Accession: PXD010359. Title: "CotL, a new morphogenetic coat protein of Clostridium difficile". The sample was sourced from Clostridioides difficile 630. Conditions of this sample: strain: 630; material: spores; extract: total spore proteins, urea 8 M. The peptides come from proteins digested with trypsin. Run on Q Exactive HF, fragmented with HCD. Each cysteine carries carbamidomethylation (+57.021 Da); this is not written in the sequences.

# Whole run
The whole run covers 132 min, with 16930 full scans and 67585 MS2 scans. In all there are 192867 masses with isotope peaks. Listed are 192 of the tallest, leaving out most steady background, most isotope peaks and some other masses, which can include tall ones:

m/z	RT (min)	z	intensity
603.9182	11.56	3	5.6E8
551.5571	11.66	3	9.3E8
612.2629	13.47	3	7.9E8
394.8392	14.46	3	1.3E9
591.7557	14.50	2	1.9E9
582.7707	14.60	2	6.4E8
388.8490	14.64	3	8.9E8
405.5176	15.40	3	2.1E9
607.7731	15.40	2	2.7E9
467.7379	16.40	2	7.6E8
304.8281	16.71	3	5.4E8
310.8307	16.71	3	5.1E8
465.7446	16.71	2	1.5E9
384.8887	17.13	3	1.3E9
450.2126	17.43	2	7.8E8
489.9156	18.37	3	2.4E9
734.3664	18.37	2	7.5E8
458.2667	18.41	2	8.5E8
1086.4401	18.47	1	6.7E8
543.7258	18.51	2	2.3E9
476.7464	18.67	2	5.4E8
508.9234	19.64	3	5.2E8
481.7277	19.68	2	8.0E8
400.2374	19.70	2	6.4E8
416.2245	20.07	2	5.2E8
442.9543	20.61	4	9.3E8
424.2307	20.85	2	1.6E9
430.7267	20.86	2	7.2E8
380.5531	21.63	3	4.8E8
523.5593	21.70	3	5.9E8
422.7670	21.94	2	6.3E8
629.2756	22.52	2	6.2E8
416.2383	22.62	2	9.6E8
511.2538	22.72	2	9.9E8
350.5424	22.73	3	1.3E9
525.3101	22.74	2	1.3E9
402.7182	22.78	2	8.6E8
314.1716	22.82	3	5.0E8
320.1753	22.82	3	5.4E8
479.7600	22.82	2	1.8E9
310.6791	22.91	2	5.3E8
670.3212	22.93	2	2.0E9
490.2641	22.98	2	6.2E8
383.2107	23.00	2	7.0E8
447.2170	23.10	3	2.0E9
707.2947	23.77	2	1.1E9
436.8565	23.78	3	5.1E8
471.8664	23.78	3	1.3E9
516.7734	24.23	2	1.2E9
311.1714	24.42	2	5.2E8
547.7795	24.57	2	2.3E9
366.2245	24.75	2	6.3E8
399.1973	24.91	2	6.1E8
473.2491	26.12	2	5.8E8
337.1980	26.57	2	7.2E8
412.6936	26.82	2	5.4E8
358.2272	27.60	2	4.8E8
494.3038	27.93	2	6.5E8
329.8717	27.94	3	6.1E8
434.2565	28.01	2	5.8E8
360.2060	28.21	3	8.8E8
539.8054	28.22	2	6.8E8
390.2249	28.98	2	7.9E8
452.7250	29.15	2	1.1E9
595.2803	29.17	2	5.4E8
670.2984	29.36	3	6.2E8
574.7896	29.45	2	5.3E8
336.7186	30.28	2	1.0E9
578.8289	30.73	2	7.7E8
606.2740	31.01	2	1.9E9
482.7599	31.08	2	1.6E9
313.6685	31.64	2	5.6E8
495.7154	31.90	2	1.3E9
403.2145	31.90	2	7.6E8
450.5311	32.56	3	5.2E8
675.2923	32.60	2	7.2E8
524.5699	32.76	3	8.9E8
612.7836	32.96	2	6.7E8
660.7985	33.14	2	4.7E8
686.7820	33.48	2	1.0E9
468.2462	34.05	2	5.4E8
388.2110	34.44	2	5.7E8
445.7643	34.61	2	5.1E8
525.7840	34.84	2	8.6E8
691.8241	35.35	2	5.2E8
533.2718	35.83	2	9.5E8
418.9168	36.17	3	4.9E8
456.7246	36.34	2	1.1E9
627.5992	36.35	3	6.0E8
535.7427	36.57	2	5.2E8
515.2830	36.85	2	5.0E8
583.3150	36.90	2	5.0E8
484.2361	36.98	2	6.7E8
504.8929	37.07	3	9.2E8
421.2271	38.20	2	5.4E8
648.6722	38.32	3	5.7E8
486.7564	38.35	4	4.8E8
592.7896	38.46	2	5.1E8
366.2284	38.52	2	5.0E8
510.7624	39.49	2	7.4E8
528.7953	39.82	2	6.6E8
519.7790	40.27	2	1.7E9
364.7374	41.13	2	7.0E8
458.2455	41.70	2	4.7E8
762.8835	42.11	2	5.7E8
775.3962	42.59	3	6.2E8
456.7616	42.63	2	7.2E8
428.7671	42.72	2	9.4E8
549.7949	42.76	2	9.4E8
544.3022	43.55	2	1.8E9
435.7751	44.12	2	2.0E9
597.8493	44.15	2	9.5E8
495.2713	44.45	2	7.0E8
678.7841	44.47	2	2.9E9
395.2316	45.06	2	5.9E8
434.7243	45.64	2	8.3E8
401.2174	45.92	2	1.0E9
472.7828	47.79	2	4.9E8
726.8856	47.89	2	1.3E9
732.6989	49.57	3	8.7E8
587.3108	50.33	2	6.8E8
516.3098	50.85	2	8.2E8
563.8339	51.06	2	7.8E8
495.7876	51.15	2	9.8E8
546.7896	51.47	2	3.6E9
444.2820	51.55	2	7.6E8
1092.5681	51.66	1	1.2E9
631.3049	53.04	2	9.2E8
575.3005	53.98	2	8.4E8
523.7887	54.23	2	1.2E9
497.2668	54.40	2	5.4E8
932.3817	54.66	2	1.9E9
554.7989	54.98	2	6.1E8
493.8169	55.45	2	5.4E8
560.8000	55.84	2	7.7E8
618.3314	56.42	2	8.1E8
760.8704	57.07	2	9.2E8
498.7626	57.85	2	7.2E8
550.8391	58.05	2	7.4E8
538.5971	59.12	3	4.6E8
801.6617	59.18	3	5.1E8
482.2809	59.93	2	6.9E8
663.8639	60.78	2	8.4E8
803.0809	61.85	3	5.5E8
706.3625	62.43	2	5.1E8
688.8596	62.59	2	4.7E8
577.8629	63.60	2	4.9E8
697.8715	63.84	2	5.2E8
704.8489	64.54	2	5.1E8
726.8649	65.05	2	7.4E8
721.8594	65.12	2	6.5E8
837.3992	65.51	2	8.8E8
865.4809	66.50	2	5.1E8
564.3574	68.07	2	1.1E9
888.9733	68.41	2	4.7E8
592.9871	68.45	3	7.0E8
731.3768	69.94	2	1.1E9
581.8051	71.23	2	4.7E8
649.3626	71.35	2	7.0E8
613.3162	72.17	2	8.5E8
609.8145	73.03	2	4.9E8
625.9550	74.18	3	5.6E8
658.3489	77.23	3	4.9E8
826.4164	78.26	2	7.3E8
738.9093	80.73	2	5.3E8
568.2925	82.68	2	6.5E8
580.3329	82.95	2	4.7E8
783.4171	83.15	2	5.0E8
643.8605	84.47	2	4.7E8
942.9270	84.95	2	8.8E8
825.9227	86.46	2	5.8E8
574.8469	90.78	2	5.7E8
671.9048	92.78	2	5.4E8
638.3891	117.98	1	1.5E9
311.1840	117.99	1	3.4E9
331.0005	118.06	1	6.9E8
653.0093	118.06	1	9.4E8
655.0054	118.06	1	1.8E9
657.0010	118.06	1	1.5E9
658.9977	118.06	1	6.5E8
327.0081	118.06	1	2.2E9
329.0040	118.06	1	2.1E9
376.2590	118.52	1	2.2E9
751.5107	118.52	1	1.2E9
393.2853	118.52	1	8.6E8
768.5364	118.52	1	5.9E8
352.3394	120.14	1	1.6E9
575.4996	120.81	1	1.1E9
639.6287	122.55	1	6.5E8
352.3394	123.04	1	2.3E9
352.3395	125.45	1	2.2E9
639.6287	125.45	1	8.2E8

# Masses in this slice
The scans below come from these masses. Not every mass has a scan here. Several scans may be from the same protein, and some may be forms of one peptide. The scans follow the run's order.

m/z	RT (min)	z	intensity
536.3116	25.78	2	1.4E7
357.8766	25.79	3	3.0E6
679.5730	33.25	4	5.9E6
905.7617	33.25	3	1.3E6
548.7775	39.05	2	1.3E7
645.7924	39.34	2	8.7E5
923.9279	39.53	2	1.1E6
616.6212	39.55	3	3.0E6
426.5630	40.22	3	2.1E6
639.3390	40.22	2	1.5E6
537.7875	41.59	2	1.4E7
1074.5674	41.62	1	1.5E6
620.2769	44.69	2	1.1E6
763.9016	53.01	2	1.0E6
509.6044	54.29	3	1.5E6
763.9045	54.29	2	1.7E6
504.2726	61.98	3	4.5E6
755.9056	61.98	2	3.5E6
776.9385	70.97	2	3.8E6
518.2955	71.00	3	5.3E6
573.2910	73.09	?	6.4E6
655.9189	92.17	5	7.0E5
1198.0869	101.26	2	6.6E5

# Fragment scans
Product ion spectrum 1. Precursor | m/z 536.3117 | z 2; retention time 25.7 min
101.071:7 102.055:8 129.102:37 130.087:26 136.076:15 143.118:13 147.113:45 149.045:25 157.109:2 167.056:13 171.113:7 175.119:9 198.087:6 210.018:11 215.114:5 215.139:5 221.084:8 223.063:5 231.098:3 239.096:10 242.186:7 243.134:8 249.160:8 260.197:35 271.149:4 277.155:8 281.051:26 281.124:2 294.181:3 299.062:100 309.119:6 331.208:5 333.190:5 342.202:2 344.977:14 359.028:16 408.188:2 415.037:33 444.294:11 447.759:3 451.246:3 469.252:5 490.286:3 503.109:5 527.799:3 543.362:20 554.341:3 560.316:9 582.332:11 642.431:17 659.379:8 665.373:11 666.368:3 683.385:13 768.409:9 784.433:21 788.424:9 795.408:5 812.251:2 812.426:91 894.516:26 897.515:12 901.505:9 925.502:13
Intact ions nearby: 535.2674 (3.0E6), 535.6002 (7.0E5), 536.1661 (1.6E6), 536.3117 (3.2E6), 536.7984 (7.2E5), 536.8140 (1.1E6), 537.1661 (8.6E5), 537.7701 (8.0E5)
Explained peaks: 147.11 -> y1 | 260.20 -> y2 | 490.29 -> y4 | 271.15 -> b2 | 469.25 -> b4 | 582.33 -> b5 | 683.39 -> b6 | 342.20 -> b6++ | 812.43 -> b7 | 925.50 -> b8 | 129.10 -> y1-H2O | 130.09 -> y1-NH3 | 242.19 -> y2-H2O | 784.43 -> y7-NH3 | 897.52 -> y8-H2O | 451.25 -> b4-H2O | 665.37 -> b6-H2O | 666.37 -> b6-NH3 | 333.19 -> b6-H2O++ | 795.41 -> b7-NH3 | 554.34 -> a5 | 527.80 -> prec-NH3++ | 102.06 -> E immonium
Interpretation: RNPTITEIK
How sure: secure
Other contenders: none found
Source protein: Phosphoribosylformylglycinamidine synthase (purL, Q18CW3)

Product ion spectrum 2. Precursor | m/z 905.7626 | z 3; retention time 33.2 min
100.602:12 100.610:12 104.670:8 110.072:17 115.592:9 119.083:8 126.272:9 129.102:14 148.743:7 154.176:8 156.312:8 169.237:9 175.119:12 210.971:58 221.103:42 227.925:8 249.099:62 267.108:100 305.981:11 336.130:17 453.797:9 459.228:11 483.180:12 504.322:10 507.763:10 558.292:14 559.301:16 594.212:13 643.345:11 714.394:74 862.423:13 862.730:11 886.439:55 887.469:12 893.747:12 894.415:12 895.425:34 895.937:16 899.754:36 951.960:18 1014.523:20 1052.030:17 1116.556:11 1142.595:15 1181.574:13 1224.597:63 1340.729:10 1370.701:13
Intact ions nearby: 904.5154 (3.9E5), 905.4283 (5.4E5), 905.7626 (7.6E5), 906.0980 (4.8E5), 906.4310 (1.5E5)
Explained peaks: 643.35 -> y5 | 714.39 -> y6 | 886.44 -> y8 | 1014.52 -> y9 | 507.76 -> y9++ | 1142.60 -> y10 | 1370.70 -> y12 | 895.43 -> y16++ | 951.96 -> y17++ | 1052.03 -> y19++ | 1116.56 -> y20++ | 1224.60 -> y22++ | 267.11 -> b2 | 483.18 -> b4 | 129.10 -> y1-H2O | 249.10 -> b2-H2O | 336.13 -> b3-H2O | 594.21 -> b5-H2O | 899.75 -> prec-NH3+++ | 110.07 -> H immonium
Interpretation: EHSEESILTCSAEVQKGDAPNERK selected as M+1
How sure: probable
Other contenders: none found
Source protein: Phosphoribosylformylglycinamidine synthase (purL, Q18CW3)

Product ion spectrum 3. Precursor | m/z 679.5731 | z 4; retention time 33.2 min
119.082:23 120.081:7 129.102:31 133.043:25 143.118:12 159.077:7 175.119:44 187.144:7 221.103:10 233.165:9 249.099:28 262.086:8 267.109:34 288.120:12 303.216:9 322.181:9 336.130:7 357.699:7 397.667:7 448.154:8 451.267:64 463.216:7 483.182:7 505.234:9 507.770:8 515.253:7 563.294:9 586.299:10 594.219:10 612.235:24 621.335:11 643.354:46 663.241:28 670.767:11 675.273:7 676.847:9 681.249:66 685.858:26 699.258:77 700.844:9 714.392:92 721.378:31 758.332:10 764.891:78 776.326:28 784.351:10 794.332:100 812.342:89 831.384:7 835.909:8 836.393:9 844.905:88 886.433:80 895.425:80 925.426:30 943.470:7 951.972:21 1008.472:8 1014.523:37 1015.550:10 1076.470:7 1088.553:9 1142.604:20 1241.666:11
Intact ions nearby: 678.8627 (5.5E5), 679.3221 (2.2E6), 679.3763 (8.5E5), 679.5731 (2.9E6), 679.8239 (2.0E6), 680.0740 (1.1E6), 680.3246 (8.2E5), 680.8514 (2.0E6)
Explained peaks: 303.22 -> y2 | 643.35 -> y5 | 322.18 -> y5++ | 714.39 -> y6 | 357.70 -> y6++ | 886.43 -> y8 | 1014.52 -> y9 | 507.77 -> y9++ | 1142.60 -> y10 | 1241.67 -> y11 | 621.34 -> y11++ | 685.86 -> y12++ | 721.38 -> y13++ | 764.89 -> y14++ | 844.91 -> y15++ | 895.43 -> y16++ | 951.97 -> y17++ | 267.11 -> b2 | 483.18 -> b4 | 612.24 -> b5 | 699.26 -> b6 | 812.34 -> b7 | 925.43 -> b8 | 463.22 -> b8++ | 129.10 -> y1-H2O | 563.29 -> y10-NH3++ | 676.85 -> y12-H2O++ | 835.91 -> y15-H2O++ | 836.39 -> y15-NH3++ | 943.47 -> y17-NH3++ | 249.10 -> b2-H2O | 336.13 -> b3-H2O | 594.22 -> b5-H2O | 681.25 -> b6-H2O | 794.33 -> b7-H2O | 397.67 -> b7-H2O++ | 1008.47 -> b9-H2O | 1076.47 -> b20-NH3++ | 784.35 -> a7 | 159.08 -> int. SA | 262.09 -> int. TC | 288.12 -> int. SAE | 448.15 -> int. CSAE | 133.04 -> C(cam) immonium
Interpretation: EHSEESILTCSAEVQKGDAPNERK selected as M+1
How sure: secure
Other contenders: none found
Source protein: Phosphoribosylformylglycinamidine synthase (purL, Q18CW3)

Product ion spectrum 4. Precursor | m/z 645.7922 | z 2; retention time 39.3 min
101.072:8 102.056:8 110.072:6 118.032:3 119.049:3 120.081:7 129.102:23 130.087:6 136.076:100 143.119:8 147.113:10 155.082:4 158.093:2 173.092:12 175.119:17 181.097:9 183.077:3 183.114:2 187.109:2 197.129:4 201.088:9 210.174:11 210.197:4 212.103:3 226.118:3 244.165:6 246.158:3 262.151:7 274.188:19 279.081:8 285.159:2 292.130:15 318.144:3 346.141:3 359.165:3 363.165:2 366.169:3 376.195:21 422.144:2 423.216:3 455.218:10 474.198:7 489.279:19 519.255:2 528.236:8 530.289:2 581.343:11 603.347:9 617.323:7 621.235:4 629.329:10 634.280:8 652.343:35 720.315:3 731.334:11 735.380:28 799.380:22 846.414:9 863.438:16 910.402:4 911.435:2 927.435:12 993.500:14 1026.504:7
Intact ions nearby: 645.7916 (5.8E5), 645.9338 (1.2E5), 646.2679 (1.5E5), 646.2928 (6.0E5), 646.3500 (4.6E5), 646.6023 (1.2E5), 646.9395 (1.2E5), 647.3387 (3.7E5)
Explained peaks: 175.12 -> y1 | 262.15 -> y2 | 376.20 -> y3 | 489.28 -> y4 | 652.34 -> y5 | 799.38 -> y6 | 927.44 -> y7 | 201.09 -> b2 | 158.09 -> y1-NH3 | 359.17 -> y3-NH3 | 735.38 -> y6-CH4SO | 863.44 -> y7-CH4SO | 910.40 -> y7-NH3 | 455.22 -> y7-H2O++ | 1026.50 -> y8-CH4SO | 183.08 -> b2-H2O | 346.14 -> b3-H2O | 474.20 -> b4-H2O | 621.24 -> b5-H2O | 102.06 -> a1 | 173.09 -> a2 | 292.13 -> int. YQ | 363.17 -> int. AYQ | 101.07 -> Q immonium | 136.08 -> Y immonium
Interpretation: EAYQM(ox)YLNSR
How sure: secure
Other contenders: none found
Source protein: Phosphoribosylformylglycinamidine synthase (purL, Q18CW3)

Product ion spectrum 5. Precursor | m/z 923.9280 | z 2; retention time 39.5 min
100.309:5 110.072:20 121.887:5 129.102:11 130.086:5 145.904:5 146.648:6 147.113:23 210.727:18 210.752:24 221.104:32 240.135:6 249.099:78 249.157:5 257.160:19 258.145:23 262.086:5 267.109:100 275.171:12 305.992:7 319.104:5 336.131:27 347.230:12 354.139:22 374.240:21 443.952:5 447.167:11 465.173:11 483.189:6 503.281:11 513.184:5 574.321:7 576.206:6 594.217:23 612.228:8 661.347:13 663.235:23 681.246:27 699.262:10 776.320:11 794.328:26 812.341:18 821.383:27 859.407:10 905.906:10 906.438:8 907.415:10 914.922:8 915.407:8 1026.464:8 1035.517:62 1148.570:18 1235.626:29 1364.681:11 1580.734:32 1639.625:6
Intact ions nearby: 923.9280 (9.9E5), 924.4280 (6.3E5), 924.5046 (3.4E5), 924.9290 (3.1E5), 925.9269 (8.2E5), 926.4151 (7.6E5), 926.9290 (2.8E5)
Explained peaks: 147.11 -> y1 | 275.17 -> y2 | 374.24 -> y3 | 503.28 -> y4 | 574.32 -> y5 | 661.35 -> y6 | 821.38 -> y7 | 1035.52 -> y9 | 1235.63 -> y11 | 1364.68 -> y12 | 1580.73 -> y14 | 859.41 -> y15++ | 267.11 -> b2 | 354.14 -> b3 | 483.19 -> b4 | 612.23 -> b5 | 699.26 -> b6 | 812.34 -> b7 | 1026.46 -> b9 | 129.10 -> y1-H2O | 130.09 -> y1-NH3 | 257.16 -> y2-H2O | 258.15 -> y2-NH3 | 249.10 -> b2-H2O | 336.13 -> b3-H2O | 465.17 -> b4-H2O | 594.22 -> b5-H2O | 681.25 -> b6-H2O | 794.33 -> b7-H2O | 907.42 -> b8-H2O | 914.92 -> prec-H2O++ | 915.41 -> prec-NH3++ | 262.09 -> int. TC | 319.10 -> int. CSA | 110.07 -> H immonium
Interpretation: EHSEESILTCSAEVQK
How sure: secure
Other contenders: none found
Source protein: Phosphoribosylformylglycinamidine synthase (purL, Q18CW3)

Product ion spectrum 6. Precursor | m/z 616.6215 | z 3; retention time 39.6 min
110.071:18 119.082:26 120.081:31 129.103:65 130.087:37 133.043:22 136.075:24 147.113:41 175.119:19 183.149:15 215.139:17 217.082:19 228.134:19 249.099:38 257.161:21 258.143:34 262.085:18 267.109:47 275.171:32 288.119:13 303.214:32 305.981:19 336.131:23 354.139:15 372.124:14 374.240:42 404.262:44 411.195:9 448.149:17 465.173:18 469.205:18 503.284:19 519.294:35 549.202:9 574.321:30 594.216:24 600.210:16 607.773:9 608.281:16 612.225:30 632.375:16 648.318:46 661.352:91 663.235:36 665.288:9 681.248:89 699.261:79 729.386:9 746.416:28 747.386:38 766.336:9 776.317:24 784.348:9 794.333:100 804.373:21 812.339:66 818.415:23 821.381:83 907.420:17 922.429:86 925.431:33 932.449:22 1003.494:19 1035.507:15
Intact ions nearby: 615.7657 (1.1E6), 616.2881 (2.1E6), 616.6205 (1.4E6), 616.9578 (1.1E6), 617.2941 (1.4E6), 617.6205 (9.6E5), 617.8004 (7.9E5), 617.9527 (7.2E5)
Explained peaks: 147.11 -> y1 | 275.17 -> y2 | 374.24 -> y3 | 503.28 -> y4 | 574.32 -> y5 | 661.35 -> y6 | 821.38 -> y7 | 411.20 -> y7++ | 922.43 -> y8 | 1035.51 -> y9 | 267.11 -> b2 | 354.14 -> b3 | 612.23 -> b5 | 699.26 -> b6 | 812.34 -> b7 | 925.43 -> b8 | 129.10 -> y1-H2O | 130.09 -> y1-NH3 | 257.16 -> y2-H2O | 258.14 -> y2-NH3 | 249.10 -> b2-H2O | 336.13 -> b3-H2O | 465.17 -> b4-H2O | 594.22 -> b5-H2O | 681.25 -> b6-H2O | 794.33 -> b7-H2O | 907.42 -> b8-H2O | 784.35 -> a7 | 215.14 -> int. LT | 217.08 -> int. SE | 228.13 -> int. VQ | 262.09 -> int. TC | 288.12 -> int. SAE | 448.15 -> int. CSAE | 110.07 -> H immonium | 133.04 -> C(cam) immonium
Interpretation: EHSEESILTCSAEVQK selected as M+1
How sure: secure
Other contenders: none found
Source protein: Phosphoribosylformylglycinamidine synthase (purL, Q18CW3)

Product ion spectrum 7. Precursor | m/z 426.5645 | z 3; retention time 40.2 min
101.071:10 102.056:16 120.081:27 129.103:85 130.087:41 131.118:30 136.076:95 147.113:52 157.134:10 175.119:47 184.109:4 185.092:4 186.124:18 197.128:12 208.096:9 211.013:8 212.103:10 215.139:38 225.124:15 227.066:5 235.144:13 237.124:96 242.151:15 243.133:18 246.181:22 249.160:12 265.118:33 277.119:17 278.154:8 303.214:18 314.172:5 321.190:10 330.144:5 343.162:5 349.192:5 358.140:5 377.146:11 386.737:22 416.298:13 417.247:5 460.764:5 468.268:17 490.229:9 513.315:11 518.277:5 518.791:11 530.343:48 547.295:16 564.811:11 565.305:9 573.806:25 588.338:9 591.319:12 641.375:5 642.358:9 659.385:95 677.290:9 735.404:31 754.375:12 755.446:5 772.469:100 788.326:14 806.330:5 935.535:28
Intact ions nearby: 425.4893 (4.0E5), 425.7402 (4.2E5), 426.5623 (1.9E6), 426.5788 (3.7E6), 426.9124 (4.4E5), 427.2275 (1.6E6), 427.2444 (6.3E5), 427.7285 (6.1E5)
Explained peaks: 147.11 -> y1 | 246.18 -> y2 | 588.34 -> y5 | 735.40 -> y6 | 460.76 -> y8++ | 518.28 -> y9++ | 243.13 -> b2 | 129.10 -> y1-H2O | 130.09 -> y1-NH3 | 225.12 -> b2-H2O | 215.14 -> a2 | 102.06 -> E immonium | 120.08 -> F immonium
Interpretation: IEDGKFNDIVK
How sure: secure
Other contenders: none found
Source protein: Phosphoribosylformylglycinamidine synthase (purL, Q18CW3)

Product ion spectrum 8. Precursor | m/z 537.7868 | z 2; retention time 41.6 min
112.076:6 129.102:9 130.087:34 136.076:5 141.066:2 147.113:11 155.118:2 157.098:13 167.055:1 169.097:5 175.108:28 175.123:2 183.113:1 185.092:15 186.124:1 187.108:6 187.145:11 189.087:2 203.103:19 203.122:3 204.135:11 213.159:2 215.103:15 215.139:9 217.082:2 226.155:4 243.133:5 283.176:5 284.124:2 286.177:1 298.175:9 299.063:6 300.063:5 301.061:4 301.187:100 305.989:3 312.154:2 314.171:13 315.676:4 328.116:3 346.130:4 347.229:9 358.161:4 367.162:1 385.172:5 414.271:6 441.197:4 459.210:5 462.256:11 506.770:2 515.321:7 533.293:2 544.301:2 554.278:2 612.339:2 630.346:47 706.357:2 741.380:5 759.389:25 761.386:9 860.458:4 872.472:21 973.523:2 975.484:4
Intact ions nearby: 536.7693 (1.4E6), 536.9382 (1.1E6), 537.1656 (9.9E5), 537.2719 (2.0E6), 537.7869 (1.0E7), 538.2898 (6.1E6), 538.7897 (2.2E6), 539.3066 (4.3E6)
Explained peaks: 147.11 -> y1 | 204.14 -> y2 | 301.19 -> y3 | 414.27 -> y4 | 515.32 -> y5 | 630.35 -> y6 | 315.68 -> y6++ | 759.39 -> y7 | 872.47 -> y8 | 973.52 -> y9 | 203.10 -> b2 | 129.10 -> y1-H2O | 130.09 -> y1-NH3 | 186.12 -> y2-H2O | 187.11 -> y2-NH3 | 283.18 -> y3-H2O | 612.34 -> y6-H2O | 741.38 -> y7-H2O | 185.09 -> b2-H2O | 298.18 -> b3-H2O | 175.11 -> a2 | 187.15 -> int. TL-CO | 189.09 -> int. DT-CO | 215.14 -> int. TL | 217.08 -> int. DT | 243.13 -> int. LE | 358.16 -> int. LED | 459.21 -> int. TLED
Interpretation: TTLEDTLPGK
How sure: secure
Other contenders: none found
Source protein: Phosphoribosylformylglycinamidine synthase (purL, Q18CW3)

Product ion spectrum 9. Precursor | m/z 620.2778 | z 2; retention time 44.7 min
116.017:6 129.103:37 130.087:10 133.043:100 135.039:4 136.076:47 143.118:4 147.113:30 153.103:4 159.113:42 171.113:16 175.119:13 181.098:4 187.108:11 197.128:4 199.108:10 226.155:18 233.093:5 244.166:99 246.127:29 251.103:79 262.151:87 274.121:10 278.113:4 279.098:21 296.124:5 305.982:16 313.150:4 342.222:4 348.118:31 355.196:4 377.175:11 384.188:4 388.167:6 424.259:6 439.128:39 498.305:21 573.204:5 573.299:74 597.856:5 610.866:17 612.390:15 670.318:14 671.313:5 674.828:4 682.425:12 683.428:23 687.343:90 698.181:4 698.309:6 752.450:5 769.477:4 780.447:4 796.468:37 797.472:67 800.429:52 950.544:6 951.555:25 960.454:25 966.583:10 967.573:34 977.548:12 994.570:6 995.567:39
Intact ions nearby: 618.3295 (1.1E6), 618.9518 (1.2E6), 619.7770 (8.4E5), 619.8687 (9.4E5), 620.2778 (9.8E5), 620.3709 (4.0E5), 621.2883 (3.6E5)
Explained peaks: 175.12 -> y1 | 262.15 -> y2 | 377.18 -> y3 | 573.30 -> y5 | 687.34 -> y6 | 800.43 -> y7 | 960.45 -> y8 | 279.10 -> b2 | 439.13 -> b3 | 670.32 -> y6-NH3 | 251.10 -> a2 | 388.17 -> int. CIN | 424.26 -> int. INPV | 133.04 -> C(cam) immonium | 136.08 -> Y immonium
Interpretation: DYCINPVDSR selected as M+1
How sure: secure
Other contenders: none found
Source protein: Phosphoribosylformylglycinamidine synthase (purL, Q18CW3)

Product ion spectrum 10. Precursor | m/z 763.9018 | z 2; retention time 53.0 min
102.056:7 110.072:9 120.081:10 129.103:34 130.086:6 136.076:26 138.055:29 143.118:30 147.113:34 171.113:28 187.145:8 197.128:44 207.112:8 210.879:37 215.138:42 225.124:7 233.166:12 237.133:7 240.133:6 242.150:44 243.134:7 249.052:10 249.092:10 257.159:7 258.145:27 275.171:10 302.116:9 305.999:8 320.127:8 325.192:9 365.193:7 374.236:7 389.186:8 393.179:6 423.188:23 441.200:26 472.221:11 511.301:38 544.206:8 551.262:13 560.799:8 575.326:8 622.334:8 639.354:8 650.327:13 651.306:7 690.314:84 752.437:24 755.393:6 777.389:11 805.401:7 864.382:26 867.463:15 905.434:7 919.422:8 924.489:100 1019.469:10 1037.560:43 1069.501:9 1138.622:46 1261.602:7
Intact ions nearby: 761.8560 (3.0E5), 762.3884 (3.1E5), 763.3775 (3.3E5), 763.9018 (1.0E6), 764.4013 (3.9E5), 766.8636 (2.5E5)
Explained peaks: 147.11 -> y1 | 275.17 -> y2 | 374.24 -> y3 | 511.30 -> y4 | 639.35 -> y5 | 752.44 -> y6 | 867.46 -> y7 | 924.49 -> y8 | 1037.56 -> y9 | 1138.62 -> y10 | 171.11 -> b2 | 242.15 -> b3 | 389.19 -> b4 | 129.10 -> y1-H2O | 130.09 -> y1-NH3 | 257.16 -> y2-H2O | 258.15 -> y2-NH3 | 622.33 -> y5-NH3 | 560.80 -> y10-H2O++ | 472.22 -> b5-H2O | 143.12 -> a2 | 755.39 -> prec-NH3++ | 187.15 -> int. TL-CO | 197.13 -> int. TL-H2O | 215.14 -> int. TL | 237.13 -> int. HV | 249.09 -> int. M(ox)T | 302.12 -> int. AM(ox)T-H2O | 320.13 -> int. AM(ox)T | 365.19 -> int. QHV | 110.07 -> H immonium
Interpretation: GLAM(ox)TLGDLQHVQK
How sure: secure
Other contenders: none found
Source protein: Phosphoribosylformylglycinamidine synthase (purL, Q18CW3)

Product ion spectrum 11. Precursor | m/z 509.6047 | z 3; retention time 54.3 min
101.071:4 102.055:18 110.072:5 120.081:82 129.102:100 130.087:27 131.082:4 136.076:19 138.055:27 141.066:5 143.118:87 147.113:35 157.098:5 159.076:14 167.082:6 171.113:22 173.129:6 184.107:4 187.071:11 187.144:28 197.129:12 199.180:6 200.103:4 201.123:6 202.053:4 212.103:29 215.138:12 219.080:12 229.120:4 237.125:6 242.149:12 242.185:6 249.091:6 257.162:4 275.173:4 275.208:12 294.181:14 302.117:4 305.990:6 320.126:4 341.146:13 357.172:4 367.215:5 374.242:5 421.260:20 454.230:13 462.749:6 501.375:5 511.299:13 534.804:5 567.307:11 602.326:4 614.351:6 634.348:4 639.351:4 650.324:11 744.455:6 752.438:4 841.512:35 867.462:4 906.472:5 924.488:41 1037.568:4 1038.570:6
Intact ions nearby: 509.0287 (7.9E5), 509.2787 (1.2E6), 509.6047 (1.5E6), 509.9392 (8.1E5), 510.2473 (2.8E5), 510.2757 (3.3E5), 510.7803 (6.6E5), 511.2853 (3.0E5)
Same neutral mass as scan 10, at another charge. Shared peaks include scan 10's y2, y3, y4, y5, y6, y7, y8 and y9.
Explained peaks: 147.11 -> y1 | 275.17 -> y2 | 374.24 -> y3 | 511.30 -> y4 | 639.35 -> y5 | 752.44 -> y6 | 867.46 -> y7 | 924.49 -> y8 | 462.75 -> y8++ | 1037.57 -> y9 | 171.11 -> b2 | 242.15 -> b3 | 129.10 -> y1-H2O | 130.09 -> y1-NH3 | 257.16 -> y2-H2O | 906.47 -> y8-H2O | 454.23 -> y8-NH3++ | 143.12 -> a2 | 302.12 -> int. AM(ox)T-H2O | 320.13 -> int. AM(ox)T | 101.07 -> Q immonium | 110.07 -> H immonium
Interpretation: GLAM(ox)TLGDLQHVQK
How sure: secure
Other contenders: none found
Source protein: Phosphoribosylformylglycinamidine synthase (purL, Q18CW3)

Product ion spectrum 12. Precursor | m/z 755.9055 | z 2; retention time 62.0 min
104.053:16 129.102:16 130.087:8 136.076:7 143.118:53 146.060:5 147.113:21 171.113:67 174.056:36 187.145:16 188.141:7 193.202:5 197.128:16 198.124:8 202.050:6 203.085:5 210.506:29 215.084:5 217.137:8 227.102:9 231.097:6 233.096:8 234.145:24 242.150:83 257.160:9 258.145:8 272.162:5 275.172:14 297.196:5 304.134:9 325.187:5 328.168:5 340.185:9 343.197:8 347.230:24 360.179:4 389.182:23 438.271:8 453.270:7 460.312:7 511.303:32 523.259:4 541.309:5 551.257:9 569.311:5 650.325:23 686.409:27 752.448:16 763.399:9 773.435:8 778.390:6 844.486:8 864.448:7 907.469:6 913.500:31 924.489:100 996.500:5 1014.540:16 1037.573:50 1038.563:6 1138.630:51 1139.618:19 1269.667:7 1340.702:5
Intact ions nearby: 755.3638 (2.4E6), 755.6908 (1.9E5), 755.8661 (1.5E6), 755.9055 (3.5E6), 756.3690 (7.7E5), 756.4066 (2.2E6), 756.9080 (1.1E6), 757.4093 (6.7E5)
Relative to scan 10, the neutral mass is about 15.99 Da lighter. The peaks in common include that scan's b3, y1, y2, y4, y6, y8, y9 and y10.
Explained peaks: 147.11 -> y1 | 275.17 -> y2 | 511.30 -> y4 | 752.45 -> y6 | 924.49 -> y8 | 1037.57 -> y9 | 1138.63 -> y10 | 1269.67 -> y11 | 1340.70 -> y12 | 171.11 -> b2 | 242.15 -> b3 | 129.10 -> y1-H2O | 130.09 -> y1-NH3 | 257.16 -> y2-H2O | 258.15 -> y2-NH3 | 907.47 -> y8-NH3 | 569.31 -> b6-H2O | 143.12 -> a2 | 203.09 -> int. AM | 215.08 -> int. MT-H2O | 233.10 -> int. MT | 272.16 -> int. TLG | 304.13 -> int. AMT | 104.05 -> M immonium
Interpretation: GLAMTLGDLQHVQK
How sure: secure
Other contenders: none found
Source protein: Phosphoribosylformylglycinamidine synthase (purL, Q18CW3)

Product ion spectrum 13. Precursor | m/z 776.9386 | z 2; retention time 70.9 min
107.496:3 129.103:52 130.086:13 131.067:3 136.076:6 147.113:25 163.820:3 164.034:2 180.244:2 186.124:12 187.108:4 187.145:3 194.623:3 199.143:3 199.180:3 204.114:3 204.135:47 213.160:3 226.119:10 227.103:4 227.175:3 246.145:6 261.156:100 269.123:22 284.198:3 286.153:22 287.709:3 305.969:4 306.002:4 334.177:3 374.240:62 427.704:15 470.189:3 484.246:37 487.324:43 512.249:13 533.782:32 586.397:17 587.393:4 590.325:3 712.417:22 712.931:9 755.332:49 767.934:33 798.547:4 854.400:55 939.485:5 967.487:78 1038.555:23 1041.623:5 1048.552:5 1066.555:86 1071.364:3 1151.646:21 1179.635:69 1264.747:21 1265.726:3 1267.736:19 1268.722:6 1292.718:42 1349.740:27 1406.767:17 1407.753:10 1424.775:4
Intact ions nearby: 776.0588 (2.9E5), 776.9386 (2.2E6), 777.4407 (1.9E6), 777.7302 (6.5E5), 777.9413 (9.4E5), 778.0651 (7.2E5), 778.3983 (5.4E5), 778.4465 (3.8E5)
Explained peaks: 147.11 -> y1 | 204.14 -> y2 | 261.16 -> y3 | 374.24 -> y4 | 487.32 -> y5 | 586.40 -> y6 | 798.55 -> y8 | 1041.62 -> y11 | 1267.74 -> y13 | 712.42 -> y14++ | 286.15 -> b2 | 512.25 -> b4 | 755.33 -> b7 | 854.40 -> b8 | 427.70 -> b8++ | 967.49 -> b9 | 484.25 -> b9++ | 1066.56 -> b10 | 533.78 -> b10++ | 1179.64 -> b11 | 590.33 -> b11++ | 1292.72 -> b12 | 1349.74 -> b13 | 1406.77 -> b14 | 129.10 -> y1-H2O | 130.09 -> y1-NH3 | 186.12 -> y2-H2O | 187.11 -> y2-NH3 | 269.12 -> b2-NH3 | 1048.55 -> b10-H2O | 939.49 -> a9 | 1038.56 -> a10 | 1151.65 -> a11 | 767.93 -> prec-H2O++ | 199.18 -> int. LL-CO | 213.16 -> int. VI | 227.10 -> int. PE | 227.18 -> int. LL | 284.20 -> int. LLG | 470.19 -> int. PEAGD
Interpretation: ERPEAGDVIVLLGGK
How sure: secure
Other contenders: none found
Source protein: Phosphoribosylformylglycinamidine synthase (purL, Q18CW3)

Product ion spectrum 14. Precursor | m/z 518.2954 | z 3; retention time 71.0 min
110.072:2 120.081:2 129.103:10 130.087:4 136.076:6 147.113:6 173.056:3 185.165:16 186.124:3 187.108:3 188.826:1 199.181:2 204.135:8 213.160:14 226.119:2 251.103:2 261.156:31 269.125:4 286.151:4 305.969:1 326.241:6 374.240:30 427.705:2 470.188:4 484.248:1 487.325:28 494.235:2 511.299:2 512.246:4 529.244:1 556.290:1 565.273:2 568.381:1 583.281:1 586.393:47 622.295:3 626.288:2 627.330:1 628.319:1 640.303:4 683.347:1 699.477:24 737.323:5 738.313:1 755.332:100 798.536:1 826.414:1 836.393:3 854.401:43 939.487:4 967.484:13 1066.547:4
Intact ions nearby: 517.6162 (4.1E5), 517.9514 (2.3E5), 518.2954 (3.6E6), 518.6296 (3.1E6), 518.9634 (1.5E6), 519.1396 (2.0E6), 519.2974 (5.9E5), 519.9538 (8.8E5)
The same neutral mass as scan 13, at another charge and at about the same time. Recurring here: scan 13's b9++, b10, y1, y2, y3, y4, y5 and y6.
Explained peaks: 147.11 -> y1 | 204.14 -> y2 | 261.16 -> y3 | 374.24 -> y4 | 487.33 -> y5 | 586.39 -> y6 | 699.48 -> y7 | 286.15 -> b2 | 512.25 -> b4 | 583.28 -> b5 | 640.30 -> b6 | 755.33 -> b7 | 854.40 -> b8 | 427.71 -> b8++ | 967.48 -> b9 | 484.25 -> b9++ | 1066.55 -> b10 | 129.10 -> y1-H2O | 130.09 -> y1-NH3 | 186.12 -> y2-H2O | 187.11 -> y2-NH3 | 269.13 -> b2-NH3 | 494.24 -> b4-H2O | 565.27 -> b5-H2O | 622.30 -> b6-H2O | 737.32 -> b7-H2O | 738.31 -> b7-NH3 | 836.39 -> b8-H2O | 939.49 -> a9 | 173.06 -> int. GD | 185.17 -> int. VI-CO | 213.16 -> int. VI | 326.24 -> int. IVL | 470.19 -> int. PEAGD
Interpretation: ERPEAGDVIVLLGGK
How sure: secure
Other contenders: none found
Source protein: Phosphoribosylformylglycinamidine synthase (purL, Q18CW3)

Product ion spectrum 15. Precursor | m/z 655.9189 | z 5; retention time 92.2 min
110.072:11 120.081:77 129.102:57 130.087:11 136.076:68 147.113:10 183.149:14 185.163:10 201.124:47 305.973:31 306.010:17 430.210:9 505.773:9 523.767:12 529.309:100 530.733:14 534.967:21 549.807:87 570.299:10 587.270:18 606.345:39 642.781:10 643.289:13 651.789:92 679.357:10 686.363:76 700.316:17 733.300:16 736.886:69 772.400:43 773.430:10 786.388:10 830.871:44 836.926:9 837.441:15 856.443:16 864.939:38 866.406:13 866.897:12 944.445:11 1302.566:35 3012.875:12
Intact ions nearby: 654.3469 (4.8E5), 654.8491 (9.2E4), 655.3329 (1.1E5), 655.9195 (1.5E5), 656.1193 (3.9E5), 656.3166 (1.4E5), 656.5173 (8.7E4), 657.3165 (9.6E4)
Explained peaks: 529.31 -> y5 | 549.81 -> y11++ | 606.35 -> y12++ | 686.36 -> y13++ | 736.89 -> y14++ | 772.40 -> y15++ | 864.94 -> y18++ | 733.30 -> b6 | 530.73 -> b9++ | 587.27 -> b10++ | 1302.57 -> b11 | 651.79 -> b11++ | 700.32 -> b12++ | 830.87 -> b15++ | 866.41 -> b16++ | 856.44 -> y18-NH3++ | 642.78 -> b11-H2O++ | 201.12 -> int. LS | 430.21 -> int. PFGGA | 110.07 -> H immonium | 120.08 -> F immonium
Interpretation: NETHNHPTEIEPFGGAATCLGGAIRDPLSGR selected as M+1
How sure: probable
Other contenders: none found
Source protein: Phosphoribosylformylglycinamidine synthase (purL, Q18CW3)

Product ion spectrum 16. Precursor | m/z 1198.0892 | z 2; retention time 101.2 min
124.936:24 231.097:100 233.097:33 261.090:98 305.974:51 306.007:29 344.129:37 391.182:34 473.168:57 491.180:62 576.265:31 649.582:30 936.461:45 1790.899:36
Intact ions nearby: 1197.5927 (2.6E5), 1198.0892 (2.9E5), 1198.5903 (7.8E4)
Explained peaks: 391.18 -> y3 | 936.46 -> y8 | 1790.90 -> y16 | 261.09 -> b2 | 491.18 -> b4 | 344.13 -> b3-H2O | 473.17 -> b4-H2O | 233.10 -> a2 | 231.10 -> int. ET
Interpretation: METEIPTTVEVLDGFIDLDEK selected as M+1
How sure: probable
Other contenders: none found
Source protein: Phosphoribosylformylglycinamidine synthase (purL, Q18CW3)

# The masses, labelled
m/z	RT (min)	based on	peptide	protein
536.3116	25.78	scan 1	RNPTITEIK	purL
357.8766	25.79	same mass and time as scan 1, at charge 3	RNPTITEIK	purL
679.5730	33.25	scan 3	EHSEESILTCSAEVQKGDAPNERK selected as M+1	purL
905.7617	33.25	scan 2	EHSEESILTCSAEVQKGDAPNERK selected as M+1	purL
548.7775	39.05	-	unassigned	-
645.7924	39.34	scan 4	EAYQM(ox)YLNSR	purL
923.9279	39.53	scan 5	EHSEESILTCSAEVQK	purL
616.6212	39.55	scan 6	EHSEESILTCSAEVQK selected as M+1	purL
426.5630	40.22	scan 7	IEDGKFNDIVK	purL
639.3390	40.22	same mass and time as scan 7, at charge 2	IEDGKFNDIVK	purL
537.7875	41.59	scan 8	TTLEDTLPGK	purL
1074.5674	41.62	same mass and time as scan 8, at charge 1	TTLEDTLPGK	purL
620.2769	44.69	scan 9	DYCINPVDSR selected as M+1	purL
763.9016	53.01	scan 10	GLAM(ox)TLGDLQHVQK	purL
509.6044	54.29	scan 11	GLAM(ox)TLGDLQHVQK	purL
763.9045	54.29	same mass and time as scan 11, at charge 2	GLAM(ox)TLGDLQHVQK	purL
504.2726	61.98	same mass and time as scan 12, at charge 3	GLAMTLGDLQHVQK	purL
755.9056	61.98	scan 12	GLAMTLGDLQHVQK	purL
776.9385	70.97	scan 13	ERPEAGDVIVLLGGK	purL
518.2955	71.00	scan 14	ERPEAGDVIVLLGGK	purL
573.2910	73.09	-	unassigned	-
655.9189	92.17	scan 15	NETHNHPTEIEPFGGAATCLGGAIRDPLSGR selected as M+1	purL
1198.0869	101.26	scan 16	METEIPTTVEVLDGFIDLDEK selected as M+1	purL

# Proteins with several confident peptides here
- Scans 1, 2, 3, 4, 5, 6, 7, 8, 9, 10, 11, 12, 13, 14, 15 and 16: 11 peptides of Phosphoribosylformylglycinamidine synthase (purL, Q18CW3). These scans cover residues 144-153, 165-185, 195-208, 216-224, 248-268, 331-361, 378-387, 445-459 and 474-497 of its 1268 residues.